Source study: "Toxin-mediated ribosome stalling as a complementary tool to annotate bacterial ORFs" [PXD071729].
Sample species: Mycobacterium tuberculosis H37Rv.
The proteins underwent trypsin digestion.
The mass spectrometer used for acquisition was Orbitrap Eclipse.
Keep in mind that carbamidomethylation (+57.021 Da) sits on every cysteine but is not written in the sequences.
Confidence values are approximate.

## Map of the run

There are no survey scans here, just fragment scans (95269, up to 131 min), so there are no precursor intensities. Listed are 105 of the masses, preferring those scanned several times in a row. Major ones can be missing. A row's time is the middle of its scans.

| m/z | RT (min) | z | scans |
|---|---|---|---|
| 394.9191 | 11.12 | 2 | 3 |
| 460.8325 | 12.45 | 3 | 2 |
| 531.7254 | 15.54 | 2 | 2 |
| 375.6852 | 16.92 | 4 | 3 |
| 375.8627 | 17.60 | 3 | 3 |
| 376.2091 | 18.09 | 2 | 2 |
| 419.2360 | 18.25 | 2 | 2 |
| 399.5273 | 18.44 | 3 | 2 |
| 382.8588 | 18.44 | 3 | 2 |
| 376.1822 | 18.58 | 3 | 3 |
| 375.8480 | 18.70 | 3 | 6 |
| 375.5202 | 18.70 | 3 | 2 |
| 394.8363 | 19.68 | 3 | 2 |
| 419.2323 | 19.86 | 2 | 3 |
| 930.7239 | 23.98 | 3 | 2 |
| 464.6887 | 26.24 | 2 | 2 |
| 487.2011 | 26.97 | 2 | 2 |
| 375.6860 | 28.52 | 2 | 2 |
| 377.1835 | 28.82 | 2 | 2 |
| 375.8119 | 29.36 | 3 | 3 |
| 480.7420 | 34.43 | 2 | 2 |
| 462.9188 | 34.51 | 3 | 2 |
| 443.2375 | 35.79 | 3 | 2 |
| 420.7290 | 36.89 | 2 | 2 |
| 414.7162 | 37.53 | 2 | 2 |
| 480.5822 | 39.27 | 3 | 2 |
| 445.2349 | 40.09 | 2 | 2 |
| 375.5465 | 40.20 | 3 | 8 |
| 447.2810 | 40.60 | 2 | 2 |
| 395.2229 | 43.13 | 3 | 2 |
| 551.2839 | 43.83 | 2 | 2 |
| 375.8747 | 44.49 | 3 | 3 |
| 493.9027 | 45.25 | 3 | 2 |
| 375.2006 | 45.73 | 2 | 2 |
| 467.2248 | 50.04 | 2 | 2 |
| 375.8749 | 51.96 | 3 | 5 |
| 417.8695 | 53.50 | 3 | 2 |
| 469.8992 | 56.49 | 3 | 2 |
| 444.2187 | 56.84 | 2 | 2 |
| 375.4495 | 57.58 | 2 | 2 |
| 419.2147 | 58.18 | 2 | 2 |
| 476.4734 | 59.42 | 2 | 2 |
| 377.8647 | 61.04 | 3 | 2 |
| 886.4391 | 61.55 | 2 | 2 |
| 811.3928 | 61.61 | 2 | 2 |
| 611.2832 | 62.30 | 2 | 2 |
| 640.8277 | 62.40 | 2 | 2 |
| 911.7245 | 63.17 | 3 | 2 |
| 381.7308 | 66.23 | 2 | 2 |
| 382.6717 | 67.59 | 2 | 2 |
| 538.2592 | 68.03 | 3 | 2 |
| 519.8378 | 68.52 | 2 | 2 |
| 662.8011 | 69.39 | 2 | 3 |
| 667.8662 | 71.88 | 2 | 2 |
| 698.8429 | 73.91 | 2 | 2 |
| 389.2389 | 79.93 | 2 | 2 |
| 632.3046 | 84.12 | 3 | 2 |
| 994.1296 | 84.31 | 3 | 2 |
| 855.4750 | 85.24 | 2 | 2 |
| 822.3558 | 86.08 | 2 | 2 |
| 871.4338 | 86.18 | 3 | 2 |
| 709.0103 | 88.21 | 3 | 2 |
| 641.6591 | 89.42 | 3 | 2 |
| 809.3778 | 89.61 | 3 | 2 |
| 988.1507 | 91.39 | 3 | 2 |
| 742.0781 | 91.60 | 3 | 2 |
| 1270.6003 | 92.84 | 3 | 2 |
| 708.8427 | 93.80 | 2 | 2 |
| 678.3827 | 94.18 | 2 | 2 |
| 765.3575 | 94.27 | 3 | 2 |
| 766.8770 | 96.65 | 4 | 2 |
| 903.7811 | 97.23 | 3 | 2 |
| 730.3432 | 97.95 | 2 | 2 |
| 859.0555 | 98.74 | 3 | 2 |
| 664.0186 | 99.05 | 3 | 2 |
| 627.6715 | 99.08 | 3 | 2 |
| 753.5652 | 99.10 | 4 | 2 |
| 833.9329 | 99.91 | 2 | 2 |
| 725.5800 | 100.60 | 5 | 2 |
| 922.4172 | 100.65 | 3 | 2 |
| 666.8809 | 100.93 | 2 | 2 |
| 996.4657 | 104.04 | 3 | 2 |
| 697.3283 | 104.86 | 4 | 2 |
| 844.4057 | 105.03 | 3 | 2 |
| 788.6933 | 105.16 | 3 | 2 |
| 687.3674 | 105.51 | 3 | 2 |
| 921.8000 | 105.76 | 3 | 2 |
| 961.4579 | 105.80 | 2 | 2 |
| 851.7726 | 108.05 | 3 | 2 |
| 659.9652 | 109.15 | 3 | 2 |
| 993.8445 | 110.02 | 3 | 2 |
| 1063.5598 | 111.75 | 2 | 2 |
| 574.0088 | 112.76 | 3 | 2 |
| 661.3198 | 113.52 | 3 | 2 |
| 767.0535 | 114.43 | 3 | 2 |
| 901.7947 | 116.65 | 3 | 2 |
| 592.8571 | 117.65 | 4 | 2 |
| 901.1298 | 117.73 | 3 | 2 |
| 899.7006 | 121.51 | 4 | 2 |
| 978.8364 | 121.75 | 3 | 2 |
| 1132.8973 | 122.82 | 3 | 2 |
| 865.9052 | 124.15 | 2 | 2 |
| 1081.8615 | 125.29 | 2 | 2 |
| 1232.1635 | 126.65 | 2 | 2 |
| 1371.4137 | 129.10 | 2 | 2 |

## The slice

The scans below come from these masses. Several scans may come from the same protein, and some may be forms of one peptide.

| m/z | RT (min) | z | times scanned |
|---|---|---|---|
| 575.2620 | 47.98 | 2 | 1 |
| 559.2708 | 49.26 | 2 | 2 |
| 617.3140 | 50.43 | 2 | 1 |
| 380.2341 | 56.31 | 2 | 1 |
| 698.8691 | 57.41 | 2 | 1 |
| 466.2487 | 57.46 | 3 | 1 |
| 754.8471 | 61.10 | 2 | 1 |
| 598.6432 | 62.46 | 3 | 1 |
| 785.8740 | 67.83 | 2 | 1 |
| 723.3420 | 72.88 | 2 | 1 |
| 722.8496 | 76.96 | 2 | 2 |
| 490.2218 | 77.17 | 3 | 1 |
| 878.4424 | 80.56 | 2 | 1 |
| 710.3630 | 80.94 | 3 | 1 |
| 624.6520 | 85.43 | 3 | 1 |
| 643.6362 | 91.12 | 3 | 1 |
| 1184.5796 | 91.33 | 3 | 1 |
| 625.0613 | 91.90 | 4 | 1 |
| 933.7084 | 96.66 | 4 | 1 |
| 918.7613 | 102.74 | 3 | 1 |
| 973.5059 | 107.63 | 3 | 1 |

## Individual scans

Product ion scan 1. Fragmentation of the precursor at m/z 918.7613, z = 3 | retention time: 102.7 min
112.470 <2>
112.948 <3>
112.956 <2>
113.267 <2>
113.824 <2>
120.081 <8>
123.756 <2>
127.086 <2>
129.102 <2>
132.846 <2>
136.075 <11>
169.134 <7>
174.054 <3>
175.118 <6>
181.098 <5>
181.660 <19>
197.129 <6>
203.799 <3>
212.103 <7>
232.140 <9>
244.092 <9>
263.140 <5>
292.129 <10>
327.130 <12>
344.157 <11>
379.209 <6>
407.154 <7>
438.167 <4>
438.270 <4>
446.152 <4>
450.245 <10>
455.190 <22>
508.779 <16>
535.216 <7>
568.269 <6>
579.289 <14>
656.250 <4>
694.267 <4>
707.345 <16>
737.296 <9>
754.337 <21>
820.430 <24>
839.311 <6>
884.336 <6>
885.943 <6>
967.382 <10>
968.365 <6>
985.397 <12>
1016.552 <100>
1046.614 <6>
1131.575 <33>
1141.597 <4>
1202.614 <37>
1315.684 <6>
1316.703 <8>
Annotated peaks:
Imm-F 120.08
Imm-Y 136.08
internal-PV-CO 169.13
y1 175.12
internal-PV 197.13
internal-PN 212.10
y2 232.14
internal-QD 244.09
b2 292.13
internal-PND 327.13
y3 379.21
b3 407.15
internal-PVLQ 438.27
internal-DQSD 446.15
y4 450.25
internal-PNDQ 455.19
y9++ 508.78
b4 535.22
internal-PNDQL 568.27
y5 579.29
y6 707.35
y7 820.43
b7 884.34
b8-H2O 967.38
b8-NH3 968.37
b8 985.40
y9 1016.55
y10 1131.58
y11 1202.61
y12 1315.68
Putative IDs: {"YQDQSDFTPNDQLADPVLQEAFGR": "99%"}

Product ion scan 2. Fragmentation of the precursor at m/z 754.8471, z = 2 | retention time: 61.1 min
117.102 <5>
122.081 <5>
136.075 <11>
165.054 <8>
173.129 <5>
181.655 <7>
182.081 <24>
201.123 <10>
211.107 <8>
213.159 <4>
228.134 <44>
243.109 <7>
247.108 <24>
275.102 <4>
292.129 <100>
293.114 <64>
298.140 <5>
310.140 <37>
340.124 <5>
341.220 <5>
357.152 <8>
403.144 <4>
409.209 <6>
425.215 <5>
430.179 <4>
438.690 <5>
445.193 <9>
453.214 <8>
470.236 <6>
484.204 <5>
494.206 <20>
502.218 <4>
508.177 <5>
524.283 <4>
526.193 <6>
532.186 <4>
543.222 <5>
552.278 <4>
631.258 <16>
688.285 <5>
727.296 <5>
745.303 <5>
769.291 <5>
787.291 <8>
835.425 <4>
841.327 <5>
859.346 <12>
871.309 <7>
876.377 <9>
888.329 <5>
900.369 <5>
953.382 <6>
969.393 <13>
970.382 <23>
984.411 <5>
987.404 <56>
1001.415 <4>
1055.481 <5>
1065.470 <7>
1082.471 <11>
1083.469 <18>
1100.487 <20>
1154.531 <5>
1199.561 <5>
Annotated peaks:
Imm-Y 136.08
a2 173.13
y1 182.08
b2 201.12
internal-IV 213.16
internal-VQ 228.13
internal-NQ 243.11
y2-H2O 292.13
y2-NH3 293.11
b3-H2O 298.14
y2 310.14
internal-QIV 341.22
internal-GGNQ 357.15
internal-TDEG 403.14
y3 409.21
b4 445.19
b5-H2O 484.20
b5 502.22
b6 631.26
b7 688.29
b8-H2O 727.30
b8 745.30
b9-H2O 841.33
b9 859.35
b10-H2O 969.39
b10-NH3 970.38
b10 987.40
b11-H2O 1082.47
b11-NH3 1083.47
b11 1100.49
b12 1199.56
Putative IDs: {"VTDEGEGGNQIVQY": "99%"}

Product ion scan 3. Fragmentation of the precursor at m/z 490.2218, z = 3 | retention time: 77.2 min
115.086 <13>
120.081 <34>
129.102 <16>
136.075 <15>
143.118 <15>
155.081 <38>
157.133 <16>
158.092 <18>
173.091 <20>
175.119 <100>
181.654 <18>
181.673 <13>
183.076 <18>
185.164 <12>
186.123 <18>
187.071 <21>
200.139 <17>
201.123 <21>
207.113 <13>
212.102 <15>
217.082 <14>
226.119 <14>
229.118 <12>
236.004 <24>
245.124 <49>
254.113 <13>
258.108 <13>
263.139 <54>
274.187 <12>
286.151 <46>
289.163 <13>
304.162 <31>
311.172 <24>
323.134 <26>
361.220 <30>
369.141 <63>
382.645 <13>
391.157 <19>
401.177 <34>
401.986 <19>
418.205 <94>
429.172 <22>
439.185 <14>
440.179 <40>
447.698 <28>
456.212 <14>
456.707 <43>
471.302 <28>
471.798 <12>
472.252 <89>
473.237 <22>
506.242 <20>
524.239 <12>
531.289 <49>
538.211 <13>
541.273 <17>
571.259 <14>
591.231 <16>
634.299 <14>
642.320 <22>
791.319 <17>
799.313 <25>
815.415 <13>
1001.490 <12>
Annotated peaks:
y1-NH3 158.09
a2 173.09
y1 175.12
b2-H2O 183.08
internal-AD 187.07
b3-H2O 254.11
internal-AAD 258.11
y2-H2O 286.15
y2 304.16
b4-H2O 369.14
y6-H2O++ 391.16
y3-NH3 401.18
y3 418.21
b5-H2O 440.18
y7-H2O++ 447.70
y7++ 456.71
y8++ 506.24
y4 531.29
y5-H2O 642.32
b8-H2O 791.32
y6 799.31
Putative IDs: {"EAADAVLDEINER, carrying an aluminium ion in place of three protons (+23.958 Da) at an undetermined site": "90%"}

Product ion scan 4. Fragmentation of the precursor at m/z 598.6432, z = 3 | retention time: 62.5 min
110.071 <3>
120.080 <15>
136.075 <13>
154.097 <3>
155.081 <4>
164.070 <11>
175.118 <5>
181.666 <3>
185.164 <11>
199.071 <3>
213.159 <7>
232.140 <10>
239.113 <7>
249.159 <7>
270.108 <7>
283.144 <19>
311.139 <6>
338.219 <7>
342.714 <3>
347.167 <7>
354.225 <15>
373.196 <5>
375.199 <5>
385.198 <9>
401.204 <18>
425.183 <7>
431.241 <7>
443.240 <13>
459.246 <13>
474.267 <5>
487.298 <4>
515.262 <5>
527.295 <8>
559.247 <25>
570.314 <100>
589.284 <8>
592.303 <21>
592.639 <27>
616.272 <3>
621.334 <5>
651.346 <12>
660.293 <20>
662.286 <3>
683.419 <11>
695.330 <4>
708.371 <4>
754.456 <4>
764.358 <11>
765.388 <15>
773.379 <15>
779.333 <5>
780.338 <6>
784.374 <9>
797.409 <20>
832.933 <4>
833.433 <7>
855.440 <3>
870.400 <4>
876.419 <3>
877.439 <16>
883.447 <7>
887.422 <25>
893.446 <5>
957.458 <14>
Annotated peaks:
Imm-F 120.08
y1 175.12
b3 347.17
y3 375.20
b8++ 401.20
y4 474.27
precursor-H2O+++ 592.30
precursor-NH3+++ 592.64
y5 621.33
y6 708.37
y7 765.39
b8-NH3 784.37
y15++ 797.41
y16++ 832.93
y16++ iso1 833.43
y8-NH3 876.42
b9-NH3 883.45
y8 893.45
Putative IDs: {"QAFGRPSGVQGSFVAER selected as M+1": "99%"}

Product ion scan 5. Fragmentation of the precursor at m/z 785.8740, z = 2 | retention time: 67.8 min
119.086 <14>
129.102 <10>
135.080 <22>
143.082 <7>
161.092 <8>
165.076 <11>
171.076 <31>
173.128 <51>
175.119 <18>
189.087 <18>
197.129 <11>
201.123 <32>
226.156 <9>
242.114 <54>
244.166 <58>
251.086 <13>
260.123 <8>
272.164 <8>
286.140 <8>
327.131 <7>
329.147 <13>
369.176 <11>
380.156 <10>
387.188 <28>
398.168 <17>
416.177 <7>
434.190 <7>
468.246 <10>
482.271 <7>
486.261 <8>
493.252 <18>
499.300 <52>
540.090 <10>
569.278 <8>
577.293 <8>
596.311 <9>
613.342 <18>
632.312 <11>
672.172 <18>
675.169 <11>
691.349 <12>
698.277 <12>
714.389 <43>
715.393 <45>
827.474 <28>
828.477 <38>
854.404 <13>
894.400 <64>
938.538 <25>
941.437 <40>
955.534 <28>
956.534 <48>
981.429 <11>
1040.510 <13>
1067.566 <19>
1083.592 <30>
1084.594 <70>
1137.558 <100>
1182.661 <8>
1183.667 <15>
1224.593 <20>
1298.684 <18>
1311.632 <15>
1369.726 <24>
Annotated peaks:
y1-H2O 129.10
a2 161.09
b2-H2O 171.08
b2 189.09
y2-H2O 226.16
b3-H2O 242.11
y2 244.17
b3 260.12
b4-H2O 329.15
b5-H2O 416.18
b5 434.19
y10++ 569.28
y5 577.29
y6 691.35
y7 854.40
y8 941.44
y9 1040.51
y10 1137.56
y11 1224.59
y12 1311.63
Putative IDs: {"STASSPVSYNAFDPK": "99%"}
Apparently also in the isolation window: TVADVQQITNPNLR, 2+, precursor 784.92. Ions: y1 175.12, b2 201.12, b4 387.19, y4 499.30, y5 613.34, y6 714.39, y7 827.47, y8 955.53, y9 1083.59, y10 1182.66

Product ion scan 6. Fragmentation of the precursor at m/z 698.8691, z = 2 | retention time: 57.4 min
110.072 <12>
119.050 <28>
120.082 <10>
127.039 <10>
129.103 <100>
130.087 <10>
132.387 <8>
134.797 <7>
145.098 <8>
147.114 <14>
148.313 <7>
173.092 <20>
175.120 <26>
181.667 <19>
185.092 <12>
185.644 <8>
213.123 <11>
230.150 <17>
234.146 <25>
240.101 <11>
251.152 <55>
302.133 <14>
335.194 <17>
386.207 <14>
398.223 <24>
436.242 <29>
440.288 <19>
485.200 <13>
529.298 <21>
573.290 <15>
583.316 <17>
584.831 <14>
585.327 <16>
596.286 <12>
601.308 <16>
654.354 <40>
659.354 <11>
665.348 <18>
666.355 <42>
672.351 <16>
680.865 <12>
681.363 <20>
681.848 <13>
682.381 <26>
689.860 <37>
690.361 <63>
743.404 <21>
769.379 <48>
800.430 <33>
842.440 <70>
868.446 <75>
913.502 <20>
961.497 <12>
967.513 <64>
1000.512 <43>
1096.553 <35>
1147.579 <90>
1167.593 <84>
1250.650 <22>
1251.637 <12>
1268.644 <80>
Annotated peaks:
Imm-F 120.08
y1-H2O 129.10
y1-NH3 130.09
internal-TA-CO 145.10
y1 147.11
internal-TA 173.09
b2-NH3 213.12
b2 230.15
y2 234.15
y3 335.19
y4 436.24
b5 529.30
b11-H2O++ 573.29
y5 583.32
y6 654.35
precursor-H2O++ 689.86
precursor-NH3++ 690.36
b7 743.40
y7 769.38
y8 868.45
b9 961.50
y9 967.51
y10 1096.55
y11 1167.59
b12 1250.65
y12 1268.64
Putative IDs: {"KTAEVVDAFTTSK": "99%"}

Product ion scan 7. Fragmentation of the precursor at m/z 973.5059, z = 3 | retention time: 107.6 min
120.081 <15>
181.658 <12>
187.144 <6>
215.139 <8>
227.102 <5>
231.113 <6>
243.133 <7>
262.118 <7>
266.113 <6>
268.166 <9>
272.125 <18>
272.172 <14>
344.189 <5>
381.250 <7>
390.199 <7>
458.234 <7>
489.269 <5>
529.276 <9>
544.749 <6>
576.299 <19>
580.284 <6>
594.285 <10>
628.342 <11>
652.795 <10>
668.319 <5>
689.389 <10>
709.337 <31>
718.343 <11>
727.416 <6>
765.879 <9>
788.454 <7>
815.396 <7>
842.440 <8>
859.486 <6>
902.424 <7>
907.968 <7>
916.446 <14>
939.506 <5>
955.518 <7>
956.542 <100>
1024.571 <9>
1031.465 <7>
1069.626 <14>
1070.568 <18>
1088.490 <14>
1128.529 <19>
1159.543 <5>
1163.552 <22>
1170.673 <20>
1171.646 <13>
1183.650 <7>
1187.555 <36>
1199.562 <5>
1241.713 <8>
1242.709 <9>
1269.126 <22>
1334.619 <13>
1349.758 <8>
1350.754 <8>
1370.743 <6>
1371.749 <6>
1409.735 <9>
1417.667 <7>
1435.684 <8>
Annotated peaks:
Imm-F 120.08
a2 187.14
b2 215.14
internal-LE 243.13
internal-PAV 268.17
internal-LPAV 381.25
y3 390.20
y4 489.27
b10++ 544.75
y5 576.30
b11++ 594.29
y6 689.39
b13-H2O++ 709.34
b13++ 718.34
b14-H2O++ 765.88
y7 788.45
y8 859.49
b8 902.42
b17-H2O++ 916.45
y9-NH3 939.51
y9 956.54
b9 1031.47
y10 1069.63
b10 1088.49
y11 1170.67
b11 1187.56
y12 1241.71
y12 iso1 1242.71
b12 1334.62
y13 1370.74
y13 iso1 1371.75
b13-H2O 1417.67
b13 1435.68
Putative IDs: {"ITGERETDEGVFTLEATLPAVISVNEK": "99%"}
Apparently also in the isolation window: DGVIPPTLNYETPDPEIDLDVVAGEPR, 3+, precursor 974.49. Ions: b3 272.13, y2 272.17, y4 458.23, y5 529.28, y6 628.34, y7 727.42, y8 842.44, y9 955.52, y13 1409.74

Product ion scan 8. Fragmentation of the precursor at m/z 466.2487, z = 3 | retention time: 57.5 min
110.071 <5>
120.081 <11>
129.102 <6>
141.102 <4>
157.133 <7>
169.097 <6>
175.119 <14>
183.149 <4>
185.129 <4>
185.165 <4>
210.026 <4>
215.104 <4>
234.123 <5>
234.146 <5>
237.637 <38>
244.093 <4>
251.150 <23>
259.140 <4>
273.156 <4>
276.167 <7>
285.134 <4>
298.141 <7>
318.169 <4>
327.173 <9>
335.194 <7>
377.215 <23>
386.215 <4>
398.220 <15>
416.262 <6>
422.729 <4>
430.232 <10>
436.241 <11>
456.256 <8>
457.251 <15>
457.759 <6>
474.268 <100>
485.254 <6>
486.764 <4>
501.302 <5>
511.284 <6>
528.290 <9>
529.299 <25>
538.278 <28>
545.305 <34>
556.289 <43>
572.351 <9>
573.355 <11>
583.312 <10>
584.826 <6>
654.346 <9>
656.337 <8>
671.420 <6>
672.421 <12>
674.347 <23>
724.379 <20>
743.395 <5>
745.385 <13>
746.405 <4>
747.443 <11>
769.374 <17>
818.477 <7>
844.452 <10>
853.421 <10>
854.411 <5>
Same neutral mass as scan 6, in a different charge state and at about the same time. Shared peaks include scan 6's b5, b7, y2, y3, y4, y5, y6 and y7.
Annotated peaks:
Imm-F 120.08
y1-H2O 129.10
y2 234.15
y3-NH3 318.17
y3 335.19
b4 430.23
y4 436.24
a5 501.30
b5-H2O 511.28
b5 529.30
y5 583.31
y6 654.35
b7 743.40
y7 769.37
Putative IDs: {"KTAEVVDAFTTSK": "99%"}

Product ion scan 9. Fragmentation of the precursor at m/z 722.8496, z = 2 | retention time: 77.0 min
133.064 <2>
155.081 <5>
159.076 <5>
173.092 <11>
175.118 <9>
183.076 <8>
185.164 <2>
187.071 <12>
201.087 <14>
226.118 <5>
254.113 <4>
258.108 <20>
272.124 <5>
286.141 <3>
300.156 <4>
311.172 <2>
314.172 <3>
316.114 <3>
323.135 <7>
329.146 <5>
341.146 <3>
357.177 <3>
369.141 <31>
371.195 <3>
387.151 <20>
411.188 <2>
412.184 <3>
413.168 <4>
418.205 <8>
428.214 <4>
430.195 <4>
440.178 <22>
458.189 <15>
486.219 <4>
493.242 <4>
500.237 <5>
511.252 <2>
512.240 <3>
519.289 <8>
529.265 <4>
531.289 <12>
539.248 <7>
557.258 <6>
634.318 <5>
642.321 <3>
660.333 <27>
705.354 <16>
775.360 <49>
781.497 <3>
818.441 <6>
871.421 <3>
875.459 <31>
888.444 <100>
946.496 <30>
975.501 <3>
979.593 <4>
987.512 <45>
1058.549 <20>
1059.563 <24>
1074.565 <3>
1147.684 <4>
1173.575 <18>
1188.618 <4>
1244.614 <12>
Relative to scan 3, the neutral mass is about 23.96 Da lighter. Recurring here: that scan's y1, y3 and y4. Shifted by that mass: that scan's y6 to 775.36.
Annotated peaks:
a2 173.09
y1 175.12
b2-H2O 183.08
b2 201.09
b3-H2O 254.11
b3 272.12
internal-DAV 286.14
internal-AADA 329.15
internal-EIN 357.18
b4-H2O 369.14
b4 387.15
y3 418.21
a5 430.20
b5-H2O 440.18
b5 458.19
internal-EINE 486.22
a6 529.27
y4 531.29
b6-H2O 539.25
b6 557.26
y5-H2O 642.32
y5 660.33
y6 775.36
y7-NH3 871.42
y7 888.44
y8 987.51
y9 1058.55
y10 1173.58
y11 1244.61
Putative IDs: {"EAADAVLDEINER": "99%"}
Apparently also in the isolation window: DAAELAGLADSTGVR, 2+, precursor 723.37. Ions: b2 187.07, b3 258.11, b5 500.24, y5 519.29, y6 634.32, y7 705.35, y8 818.44, y9 875.46, y10 946.50, y12 1188.62

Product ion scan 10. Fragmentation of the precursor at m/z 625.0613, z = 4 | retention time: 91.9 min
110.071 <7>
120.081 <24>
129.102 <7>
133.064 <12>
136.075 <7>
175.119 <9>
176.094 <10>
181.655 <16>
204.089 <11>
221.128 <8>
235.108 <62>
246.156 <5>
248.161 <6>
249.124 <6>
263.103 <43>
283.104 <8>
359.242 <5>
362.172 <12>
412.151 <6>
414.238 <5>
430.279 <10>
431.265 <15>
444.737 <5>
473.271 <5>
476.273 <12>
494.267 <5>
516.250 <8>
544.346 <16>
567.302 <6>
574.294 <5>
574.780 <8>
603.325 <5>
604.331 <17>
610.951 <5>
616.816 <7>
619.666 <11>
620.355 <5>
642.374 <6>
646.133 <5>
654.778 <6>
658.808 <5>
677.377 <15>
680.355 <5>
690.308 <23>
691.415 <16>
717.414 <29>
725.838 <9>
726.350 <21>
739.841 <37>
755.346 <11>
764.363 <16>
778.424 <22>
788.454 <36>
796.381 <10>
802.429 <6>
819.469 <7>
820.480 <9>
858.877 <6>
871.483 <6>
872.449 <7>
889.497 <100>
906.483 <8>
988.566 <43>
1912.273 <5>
Annotated peaks:
Imm-H 110.07
y1 175.12
y2 246.16
y3 359.24
y4 430.28
y8-H2O++ 444.74
y5-NH3 603.33
y5 620.36
y6 677.38
y13-H2O++ 680.36
b13++ 690.31
b14++ 739.84
y7 778.42
b15++ 796.38
y8 906.48
Putative IDs: {"AVHLKDDGM[+15.9949]HGSDVIQTGW[+3.9949]ALAR": "40%", "something else": "60%"}

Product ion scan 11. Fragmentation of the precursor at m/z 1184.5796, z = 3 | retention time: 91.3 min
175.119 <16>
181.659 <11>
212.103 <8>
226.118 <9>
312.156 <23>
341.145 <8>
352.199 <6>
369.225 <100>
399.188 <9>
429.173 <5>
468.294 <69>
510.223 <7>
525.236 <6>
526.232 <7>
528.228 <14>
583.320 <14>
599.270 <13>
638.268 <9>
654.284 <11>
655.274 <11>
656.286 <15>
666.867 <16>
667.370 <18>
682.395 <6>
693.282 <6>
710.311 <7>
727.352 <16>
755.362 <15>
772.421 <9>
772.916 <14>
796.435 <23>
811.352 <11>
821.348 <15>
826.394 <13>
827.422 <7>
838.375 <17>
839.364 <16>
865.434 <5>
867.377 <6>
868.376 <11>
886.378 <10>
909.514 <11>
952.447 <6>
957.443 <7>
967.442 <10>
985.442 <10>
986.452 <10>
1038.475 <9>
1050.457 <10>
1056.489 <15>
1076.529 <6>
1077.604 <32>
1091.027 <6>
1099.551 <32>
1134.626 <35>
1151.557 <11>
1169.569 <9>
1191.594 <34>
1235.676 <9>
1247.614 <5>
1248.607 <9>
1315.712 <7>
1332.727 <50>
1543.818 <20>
Annotated peaks: no assignments
Putative IDs: unidentified
Some peaks fit a peptide that may have been co-isolated: TEPVDSEAGVALPSPQNGEQPNPTGPALNVDVPPR, 3+, precursor 1183.92. Ions: y1 175.12, y3 369.23, y4 468.29, y5 583.32, y7 796.44, b9 886.38, y8 909.51, b10 985.44, b11 1056.49, y10 1077.60, y11 1134.63, b12 1169.57, y12 1235.68, y13 1332.73, y15 1543.82

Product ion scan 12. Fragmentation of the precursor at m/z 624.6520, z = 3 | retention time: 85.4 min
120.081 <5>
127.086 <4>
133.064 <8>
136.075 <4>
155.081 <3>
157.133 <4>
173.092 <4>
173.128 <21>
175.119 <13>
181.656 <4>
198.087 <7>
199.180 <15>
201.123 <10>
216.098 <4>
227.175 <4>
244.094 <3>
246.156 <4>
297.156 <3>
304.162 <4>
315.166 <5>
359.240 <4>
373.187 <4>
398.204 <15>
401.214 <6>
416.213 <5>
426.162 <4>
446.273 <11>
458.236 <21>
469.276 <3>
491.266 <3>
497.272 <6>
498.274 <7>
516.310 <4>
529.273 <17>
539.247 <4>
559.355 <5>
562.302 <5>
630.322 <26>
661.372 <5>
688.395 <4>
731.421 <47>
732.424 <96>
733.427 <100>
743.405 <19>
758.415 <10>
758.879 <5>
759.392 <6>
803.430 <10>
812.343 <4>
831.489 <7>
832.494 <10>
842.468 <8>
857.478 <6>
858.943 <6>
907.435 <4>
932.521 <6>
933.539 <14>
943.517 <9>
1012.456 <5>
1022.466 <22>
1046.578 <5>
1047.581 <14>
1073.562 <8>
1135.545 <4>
Annotated peaks:
a2 173.09
y1 175.12
y2 304.16
y3 401.21
b5-H2O 426.16
y4 458.24
y5 529.27
b6-H2O 539.25
y6 630.32
y7 743.41
b9-H2O 812.34
y8 842.47
y9 943.52
b11-H2O 1012.46
Putative IDs: {"EAADGIEGSVTVLTAGPER": "99%"}
Apparently also in the isolation window: SLNTVPFQIAR, 2+, precursor 623.35. Ions: b2 201.12, y2 246.16, b3 315.17, y3 359.24, b4 416.21, y6 731.42

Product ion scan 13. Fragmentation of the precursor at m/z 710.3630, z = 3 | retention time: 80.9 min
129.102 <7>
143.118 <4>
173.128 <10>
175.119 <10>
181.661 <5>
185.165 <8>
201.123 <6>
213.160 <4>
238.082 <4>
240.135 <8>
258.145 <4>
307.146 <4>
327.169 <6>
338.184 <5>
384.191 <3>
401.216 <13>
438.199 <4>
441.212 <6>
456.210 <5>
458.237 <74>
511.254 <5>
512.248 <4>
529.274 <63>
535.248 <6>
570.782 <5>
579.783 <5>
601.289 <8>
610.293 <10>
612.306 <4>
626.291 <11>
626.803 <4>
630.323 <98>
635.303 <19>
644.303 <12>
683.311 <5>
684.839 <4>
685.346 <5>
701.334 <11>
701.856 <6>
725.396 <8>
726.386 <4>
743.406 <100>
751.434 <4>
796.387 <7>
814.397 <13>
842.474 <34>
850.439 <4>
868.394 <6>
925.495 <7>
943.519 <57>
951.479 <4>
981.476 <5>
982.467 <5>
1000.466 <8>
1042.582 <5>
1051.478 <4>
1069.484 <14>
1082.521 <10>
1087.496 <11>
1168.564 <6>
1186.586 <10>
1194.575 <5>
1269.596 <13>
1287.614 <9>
Relative to scan 12, the neutral mass is about 257.13 Da heavier. The peaks in common include scan 12's y1, y3, y4, y5, y6, y7, y8 and y9.
Annotated peaks:
y1 175.12
internal-VL-CO 185.17
internal-VL 213.16
b2-H2O 240.14
b2 258.15
internal-TAGP 327.17
y3-NH3 384.19
y3 401.22
y4-NH3 441.21
y4 458.24
b5-H2O 511.25
y5-NH3 512.25
y5 529.27
b11-H2O++ 535.25
y6-H2O 612.31
y6 630.32
b13-H2O++ 635.30
b13++ 644.30
b14-H2O++ 684.84
b14-H2O++ iso1 685.35
y7-H2O 725.40
y7-NH3 726.39
y7 743.41
b8-H2O 796.39
b8 814.40
y8 842.47
y9 943.52
b10 1000.47
y10 1042.58
b11-H2O 1069.48
b11 1087.50
b12-H2O 1168.56
b13-H2O 1269.60
b13 1287.61
Putative IDs: {"EKEAADGIEGSVTVLTAGPER": "99%"}
Apparently also in the isolation window: SLHTLFGDELCK, 2+, precursor 710.35. Ions: b2 201.12, y2 307.15, b3 338.18, y7 868.39, y8 981.48, y9 1082.52

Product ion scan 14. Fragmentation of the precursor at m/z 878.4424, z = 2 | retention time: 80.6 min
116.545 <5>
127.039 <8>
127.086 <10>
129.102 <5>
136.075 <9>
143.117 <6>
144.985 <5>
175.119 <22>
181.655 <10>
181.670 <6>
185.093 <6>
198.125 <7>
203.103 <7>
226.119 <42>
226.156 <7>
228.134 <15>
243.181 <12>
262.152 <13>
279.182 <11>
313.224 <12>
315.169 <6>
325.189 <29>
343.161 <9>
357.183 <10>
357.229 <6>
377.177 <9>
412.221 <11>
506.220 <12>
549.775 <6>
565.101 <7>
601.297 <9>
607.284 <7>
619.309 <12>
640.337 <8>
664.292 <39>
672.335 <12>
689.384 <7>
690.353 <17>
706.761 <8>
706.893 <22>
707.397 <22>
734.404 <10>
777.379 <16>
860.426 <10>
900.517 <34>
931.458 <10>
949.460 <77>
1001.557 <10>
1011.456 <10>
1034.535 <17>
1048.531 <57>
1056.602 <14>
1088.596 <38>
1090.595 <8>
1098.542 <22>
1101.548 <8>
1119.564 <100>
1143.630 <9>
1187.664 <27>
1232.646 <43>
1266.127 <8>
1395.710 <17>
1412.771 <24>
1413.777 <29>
Annotated peaks:
Imm-Y 136.08
y1 175.12
b2-H2O 185.09
b2 203.10
b4-H2O 343.16
y3 377.18
y4 506.22
b6-H2O 619.31
y6 664.29
b7-H2O 690.35
y7 777.38
y9-H2O 931.46
y9 949.46
y10 1048.53
y11-H2O 1101.55
y11 1119.56
y12 1232.65
y13 1395.71
Putative IDs: {"TTGTYLAVATIGTESDR": "99%"}

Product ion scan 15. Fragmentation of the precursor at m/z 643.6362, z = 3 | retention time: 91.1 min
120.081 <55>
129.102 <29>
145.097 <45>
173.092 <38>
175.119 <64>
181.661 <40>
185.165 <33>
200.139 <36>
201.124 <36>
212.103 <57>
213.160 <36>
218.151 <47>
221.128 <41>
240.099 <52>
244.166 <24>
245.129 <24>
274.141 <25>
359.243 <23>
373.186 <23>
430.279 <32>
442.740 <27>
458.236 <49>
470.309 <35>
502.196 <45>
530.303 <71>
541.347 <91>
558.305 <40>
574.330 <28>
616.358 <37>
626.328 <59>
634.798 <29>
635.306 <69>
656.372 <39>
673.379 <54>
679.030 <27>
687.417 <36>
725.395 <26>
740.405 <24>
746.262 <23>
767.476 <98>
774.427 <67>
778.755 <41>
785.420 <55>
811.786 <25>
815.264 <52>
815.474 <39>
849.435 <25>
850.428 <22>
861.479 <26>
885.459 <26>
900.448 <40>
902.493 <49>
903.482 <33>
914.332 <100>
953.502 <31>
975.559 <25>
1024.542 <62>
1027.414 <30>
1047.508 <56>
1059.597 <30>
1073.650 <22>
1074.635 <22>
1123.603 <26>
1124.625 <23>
Annotated peaks:
y1 175.12
y3 359.24
y4 430.28
y8-H2O++ 442.74
y5 616.36
y6 673.38
y7 774.43
b8 815.26
y8-NH3 885.46
y8 902.49
b9 914.33
b10 1027.41
Putative IDs: {"DDGMHGSDVIQTGWALAR": "99%"}

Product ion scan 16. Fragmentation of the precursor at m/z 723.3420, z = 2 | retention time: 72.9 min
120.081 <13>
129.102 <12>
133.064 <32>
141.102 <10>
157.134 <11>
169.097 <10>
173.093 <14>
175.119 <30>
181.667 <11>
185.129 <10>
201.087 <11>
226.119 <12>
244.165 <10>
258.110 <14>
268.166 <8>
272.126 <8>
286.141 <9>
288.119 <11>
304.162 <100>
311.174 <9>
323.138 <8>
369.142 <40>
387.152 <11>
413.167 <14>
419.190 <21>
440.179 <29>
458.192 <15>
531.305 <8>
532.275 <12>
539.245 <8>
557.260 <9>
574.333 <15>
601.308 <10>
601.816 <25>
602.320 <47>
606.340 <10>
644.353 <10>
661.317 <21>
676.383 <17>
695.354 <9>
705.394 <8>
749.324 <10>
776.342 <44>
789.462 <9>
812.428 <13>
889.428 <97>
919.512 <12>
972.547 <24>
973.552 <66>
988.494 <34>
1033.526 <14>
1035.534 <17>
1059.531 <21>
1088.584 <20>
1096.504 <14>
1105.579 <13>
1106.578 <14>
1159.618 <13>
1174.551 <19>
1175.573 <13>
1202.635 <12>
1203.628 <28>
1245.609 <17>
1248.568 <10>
Compared with scan 9, the neutral mass is about 0.98 Da heavier. Shared peaks include scan 9's b2, b3, b4, b5, b6 and y1. Shifted by that mass: scan 9's y3 to 419.19, y4 to 532.28, y5 to 661.32, y6 to 776.34, y7 to 889.43.
Annotated peaks:
a2 173.09
y1 175.12
b2 201.09
internal-AAD 258.11
b3 272.13
internal-DAV 286.14
y2 304.16
b4-H2O 369.14
b4 387.15
y3 419.19
b5-H2O 440.18
b5 458.19
y4 532.28
b6-H2O 539.25
b6 557.26
y5 661.32
y6 776.34
y7 889.43
y8 988.49
y9 1059.53
y10 1174.55
y11 1245.61
Putative IDs: {"EAADAVLDEIN[+0.9840]ER": "99%"}

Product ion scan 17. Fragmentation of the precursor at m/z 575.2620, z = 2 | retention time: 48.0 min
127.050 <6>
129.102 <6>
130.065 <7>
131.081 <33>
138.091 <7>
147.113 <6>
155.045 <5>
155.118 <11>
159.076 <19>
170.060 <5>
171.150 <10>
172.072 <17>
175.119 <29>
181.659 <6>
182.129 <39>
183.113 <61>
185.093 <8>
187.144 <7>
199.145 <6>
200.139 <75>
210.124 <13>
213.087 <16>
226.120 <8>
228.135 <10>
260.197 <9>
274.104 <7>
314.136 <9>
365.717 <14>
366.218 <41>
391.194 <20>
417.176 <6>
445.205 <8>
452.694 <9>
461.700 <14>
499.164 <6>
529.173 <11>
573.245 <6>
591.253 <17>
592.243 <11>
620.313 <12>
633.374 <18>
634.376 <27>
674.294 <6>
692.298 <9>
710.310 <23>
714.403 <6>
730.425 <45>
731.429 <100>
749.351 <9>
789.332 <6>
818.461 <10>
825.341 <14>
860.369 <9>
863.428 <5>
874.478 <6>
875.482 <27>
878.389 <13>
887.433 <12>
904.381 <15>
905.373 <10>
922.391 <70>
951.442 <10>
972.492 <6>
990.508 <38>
Annotated peaks:
y1 175.12
a2 200.14
b2-H2O 210.12
b2 228.14
internal-PDT 314.14
y3 391.19
y7-H2O++ 452.69
y7++ 461.70
y4-H2O 591.25
y4-NH3 592.24
y5-H2O 692.30
y5 710.31
y6 825.34
y7-H2O 904.38
y7-NH3 905.37
y7 922.39
Putative IDs: {"QVPDTW[+31.9898]SER": "90%"}

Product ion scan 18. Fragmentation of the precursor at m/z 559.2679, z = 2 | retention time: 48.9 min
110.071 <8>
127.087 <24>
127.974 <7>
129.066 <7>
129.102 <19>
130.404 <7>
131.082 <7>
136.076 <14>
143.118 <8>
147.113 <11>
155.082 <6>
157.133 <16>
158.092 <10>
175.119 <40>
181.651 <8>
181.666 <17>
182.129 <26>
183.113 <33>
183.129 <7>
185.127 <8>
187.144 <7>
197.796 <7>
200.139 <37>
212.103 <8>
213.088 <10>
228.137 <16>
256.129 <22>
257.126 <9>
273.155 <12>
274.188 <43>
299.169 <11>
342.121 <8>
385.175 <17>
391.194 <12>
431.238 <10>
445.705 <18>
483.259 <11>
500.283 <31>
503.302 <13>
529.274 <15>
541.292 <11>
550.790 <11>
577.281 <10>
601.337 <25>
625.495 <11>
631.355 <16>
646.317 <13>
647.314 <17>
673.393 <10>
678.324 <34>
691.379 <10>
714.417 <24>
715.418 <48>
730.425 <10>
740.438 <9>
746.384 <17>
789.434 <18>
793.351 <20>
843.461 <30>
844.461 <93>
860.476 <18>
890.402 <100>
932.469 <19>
Against scan 17, this peptide measures about 31.99 Da lighter. Recurring here: that scan's b2, y1 and y3. Moved by the same mass, divided by the ion's charge: that scan's y5 to 678.32, y6 to 793.35, y7 to 890.40, y7++ to 445.71.
Annotated peaks:
y1-NH3 158.09
y1 175.12
a2 200.14
b2 228.14
y3 391.19
y7++ 445.71
y4 577.28
y5 678.32
y6 793.35
y7 890.40
Putative IDs: {"QVPDTWSER": "99%"}
Apparently also in the isolation window: SAPPKPAEAPVSLQQR, 3+, precursor 559.31. Ions: b3 256.13, y3 431.24, y5 631.36, y6 730.43

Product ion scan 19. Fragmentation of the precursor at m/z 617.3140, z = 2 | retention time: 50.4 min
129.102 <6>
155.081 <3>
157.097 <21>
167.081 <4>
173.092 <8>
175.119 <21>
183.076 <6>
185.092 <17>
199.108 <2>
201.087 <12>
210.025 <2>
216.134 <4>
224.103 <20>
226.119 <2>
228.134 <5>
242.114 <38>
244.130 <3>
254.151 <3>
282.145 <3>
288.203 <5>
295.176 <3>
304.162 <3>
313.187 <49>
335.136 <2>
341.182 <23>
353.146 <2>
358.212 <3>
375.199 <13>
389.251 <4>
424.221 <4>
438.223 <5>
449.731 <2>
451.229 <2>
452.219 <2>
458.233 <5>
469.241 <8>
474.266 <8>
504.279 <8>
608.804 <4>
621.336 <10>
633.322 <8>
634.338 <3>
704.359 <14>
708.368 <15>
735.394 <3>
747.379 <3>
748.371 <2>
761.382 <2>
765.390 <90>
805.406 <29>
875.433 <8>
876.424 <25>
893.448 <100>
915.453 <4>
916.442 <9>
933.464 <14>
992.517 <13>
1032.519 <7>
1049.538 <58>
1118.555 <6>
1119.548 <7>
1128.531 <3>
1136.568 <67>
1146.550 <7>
Annotated peaks:
a2 157.10
b2-H2O 167.08
internal-AE-CO 173.09
y1 175.12
internal-AE-H2O 183.08
b2 185.09
internal-AE 201.09
b3-H2O 224.10
internal-SGV-H2O 226.12
internal-VQ 228.13
b3 242.11
internal-SGV 244.13
y2 304.16
a4 313.19
b4 341.18
y3 375.20
y8-H2O++ 438.22
b5-H2O 451.23
b5-NH3 452.22
b5 469.24
y4 474.27
precursor-NH3++ 608.80
y5 621.34
y6 708.37
y7-H2O 747.38
y7 765.39
y8-H2O 875.43
y8-NH3 876.42
y8 893.45
y9 992.52
y10-NH3 1032.52
y10 1049.54
y11-H2O 1118.56
y11-NH3 1119.55
y11 1136.57
Putative IDs: {"PSGVQGSFVAER": "99%"}

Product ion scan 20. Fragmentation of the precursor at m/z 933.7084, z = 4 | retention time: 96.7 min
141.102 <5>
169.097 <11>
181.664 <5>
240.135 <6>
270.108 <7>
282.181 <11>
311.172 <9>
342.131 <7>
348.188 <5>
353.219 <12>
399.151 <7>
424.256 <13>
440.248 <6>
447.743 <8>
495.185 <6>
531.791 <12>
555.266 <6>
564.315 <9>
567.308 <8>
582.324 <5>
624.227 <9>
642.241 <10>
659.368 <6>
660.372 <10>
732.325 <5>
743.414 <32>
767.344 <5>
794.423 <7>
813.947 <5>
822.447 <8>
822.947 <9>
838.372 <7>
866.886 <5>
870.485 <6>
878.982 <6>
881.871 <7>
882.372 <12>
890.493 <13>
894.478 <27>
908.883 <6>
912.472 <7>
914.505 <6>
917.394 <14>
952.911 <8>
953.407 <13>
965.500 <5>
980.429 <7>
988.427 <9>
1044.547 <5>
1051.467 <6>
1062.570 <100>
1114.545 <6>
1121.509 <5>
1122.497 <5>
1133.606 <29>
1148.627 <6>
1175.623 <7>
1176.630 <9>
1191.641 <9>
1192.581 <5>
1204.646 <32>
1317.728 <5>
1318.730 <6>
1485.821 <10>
Annotated peaks:
internal-PA-CO 141.10
internal-PA 169.10
internal-PAA 240.14
internal-GPD 270.11
internal-PAL 282.18
internal-PAAA 311.17
internal-PDE 342.13
y4 348.19
internal-PALA 353.22
internal-GPDE 399.15
internal-PALAA 424.26
y10++ 447.74
b6-H2O 495.19
y12++ 531.79
internal-DPWR 555.27
y13++ 567.31
b7-H2O 624.23
b7 642.24
y15++ 659.37
y8 660.37
y17++ 743.41
internal-PDDPWR 767.34
y19++ 822.45
y19++ iso1 822.95
y20-NH3++ 870.49
y20++ 878.98
b17++ 881.87
b17++ iso1 882.37
y10 894.48
b18-NH3++ 908.88
y21++ 914.51
b18++ 917.39
b19++ 952.91
b19++ iso1 953.41
b20++ 988.43
y12 1062.57
y13 1133.61
y14 1204.65
y15 1317.73
y15 iso1 1318.73
y17 1485.82
Putative IDs: {"DGAGPDEPDDPWRDPAAAAALGTPALAAPAPHGALAGSGK": "90%"}

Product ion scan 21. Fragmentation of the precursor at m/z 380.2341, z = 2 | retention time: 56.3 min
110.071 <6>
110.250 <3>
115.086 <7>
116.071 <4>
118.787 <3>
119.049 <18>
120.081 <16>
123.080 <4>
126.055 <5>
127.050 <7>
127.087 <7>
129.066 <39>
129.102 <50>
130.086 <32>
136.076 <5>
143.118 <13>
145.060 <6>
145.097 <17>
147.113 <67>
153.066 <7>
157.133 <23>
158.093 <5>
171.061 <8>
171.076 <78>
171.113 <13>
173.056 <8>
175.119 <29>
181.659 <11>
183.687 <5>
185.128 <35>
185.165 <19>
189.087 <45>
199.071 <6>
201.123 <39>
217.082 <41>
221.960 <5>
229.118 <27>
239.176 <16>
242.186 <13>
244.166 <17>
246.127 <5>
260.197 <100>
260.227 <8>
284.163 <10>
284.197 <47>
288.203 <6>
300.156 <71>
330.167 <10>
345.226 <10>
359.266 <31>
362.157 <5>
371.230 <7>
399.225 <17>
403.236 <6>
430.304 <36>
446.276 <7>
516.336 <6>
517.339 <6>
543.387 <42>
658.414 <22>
Annotated peaks:
y1-H2O 129.10
y1-NH3 130.09
y1 147.11
a2 189.09
b2-H2O 199.07
b2 217.08
y2-H2O 242.19
y2 260.20
internal-LAV 284.20
internal-DLA 300.16
b3 330.17
y3 359.27
precursor-H2O++ 371.23
internal-DLAV 399.23
y4 430.30
y5 543.39
y6 658.41
Putative IDs: {"TDLAVLK": "99%"}

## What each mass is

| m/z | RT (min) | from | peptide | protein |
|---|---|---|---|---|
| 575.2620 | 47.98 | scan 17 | QVPDTW[+31.9898]SER | etfB |
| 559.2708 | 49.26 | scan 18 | QVPDTWSER | etfB |
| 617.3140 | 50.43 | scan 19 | PSGVQGSFVAER | htrA1 |
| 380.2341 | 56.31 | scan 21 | TDLAVLK | htrA1 |
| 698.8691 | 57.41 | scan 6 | KTAEVVDAFTTSK | htrA1 |
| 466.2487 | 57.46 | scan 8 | KTAEVVDAFTTSK | htrA1 |
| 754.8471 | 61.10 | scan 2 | VTDEGEGGNQIVQY | etfB |
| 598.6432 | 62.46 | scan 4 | QAFGRPSGVQGSFVAER selected as M+1 | htrA1 |
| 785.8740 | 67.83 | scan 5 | STASSPVSYNAFDPK | Rv2237 |
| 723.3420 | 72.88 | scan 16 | EAADAVLDEIN[+0.9840]ER | etfB |
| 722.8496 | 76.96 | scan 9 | EAADAVLDEINER | etfB |
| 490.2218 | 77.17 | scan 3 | EAADAVLDEINER and an aluminium ion in place of three protons (+23.958 Da), position not fixed by the fragments | etfB |
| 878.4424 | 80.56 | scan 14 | TTGTYLAVATIGTESDR | Rv2237 |
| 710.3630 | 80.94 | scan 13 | EKEAADGIEGSVTVLTAGPER | etfB |
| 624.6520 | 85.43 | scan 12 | EAADGIEGSVTVLTAGPER | etfB |
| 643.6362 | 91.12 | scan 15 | DDGMHGSDVIQTGWALAR | etfB |
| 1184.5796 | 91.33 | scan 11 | no label | - |
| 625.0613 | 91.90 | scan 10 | AVHLKDDGM[+15.9949]HGSDVIQTGW[+3.9949]ALAR (only a guess) | etfB, if the peptide is right |
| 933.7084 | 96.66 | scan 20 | DGAGPDEPDDPWRDPAAAAALGTPALAAPAPHGALAGSGK | htrA1 |
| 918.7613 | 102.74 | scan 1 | YQDQSDFTPNDQLADPVLQEAFGR | htrA1 |
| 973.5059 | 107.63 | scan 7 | ITGERETDEGVFTLEATLPAVISVNEK | etfB |

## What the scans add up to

- Scans 1, 4, 6, 8, 19, 20 and 21: 6 peptides of Probable serine protease HtrA1 (htrA1, O06291). These scans cover residues 57-73, 79-102, 125-164, 201-213 and 305-311 of its 528 residues.
- Scans 2, 3, 7, 9, 12, 13, 15, 16, 17 and 18: 7 peptides of Electron transfer flavoprotein subunit beta (etfB, P9WNG7). These scans cover residues 10-18, 30-42, 52-72, 93-110, 161-187 and 246-259 of its 266 residues. Scan 10 may belong here too.
- Scans 5 and 14: 2 peptides of Uncharacterized protein Rv2237 (Rv2237, P9WLH1). These scans cover residues 41-57 and 73-87 of its 255 residues.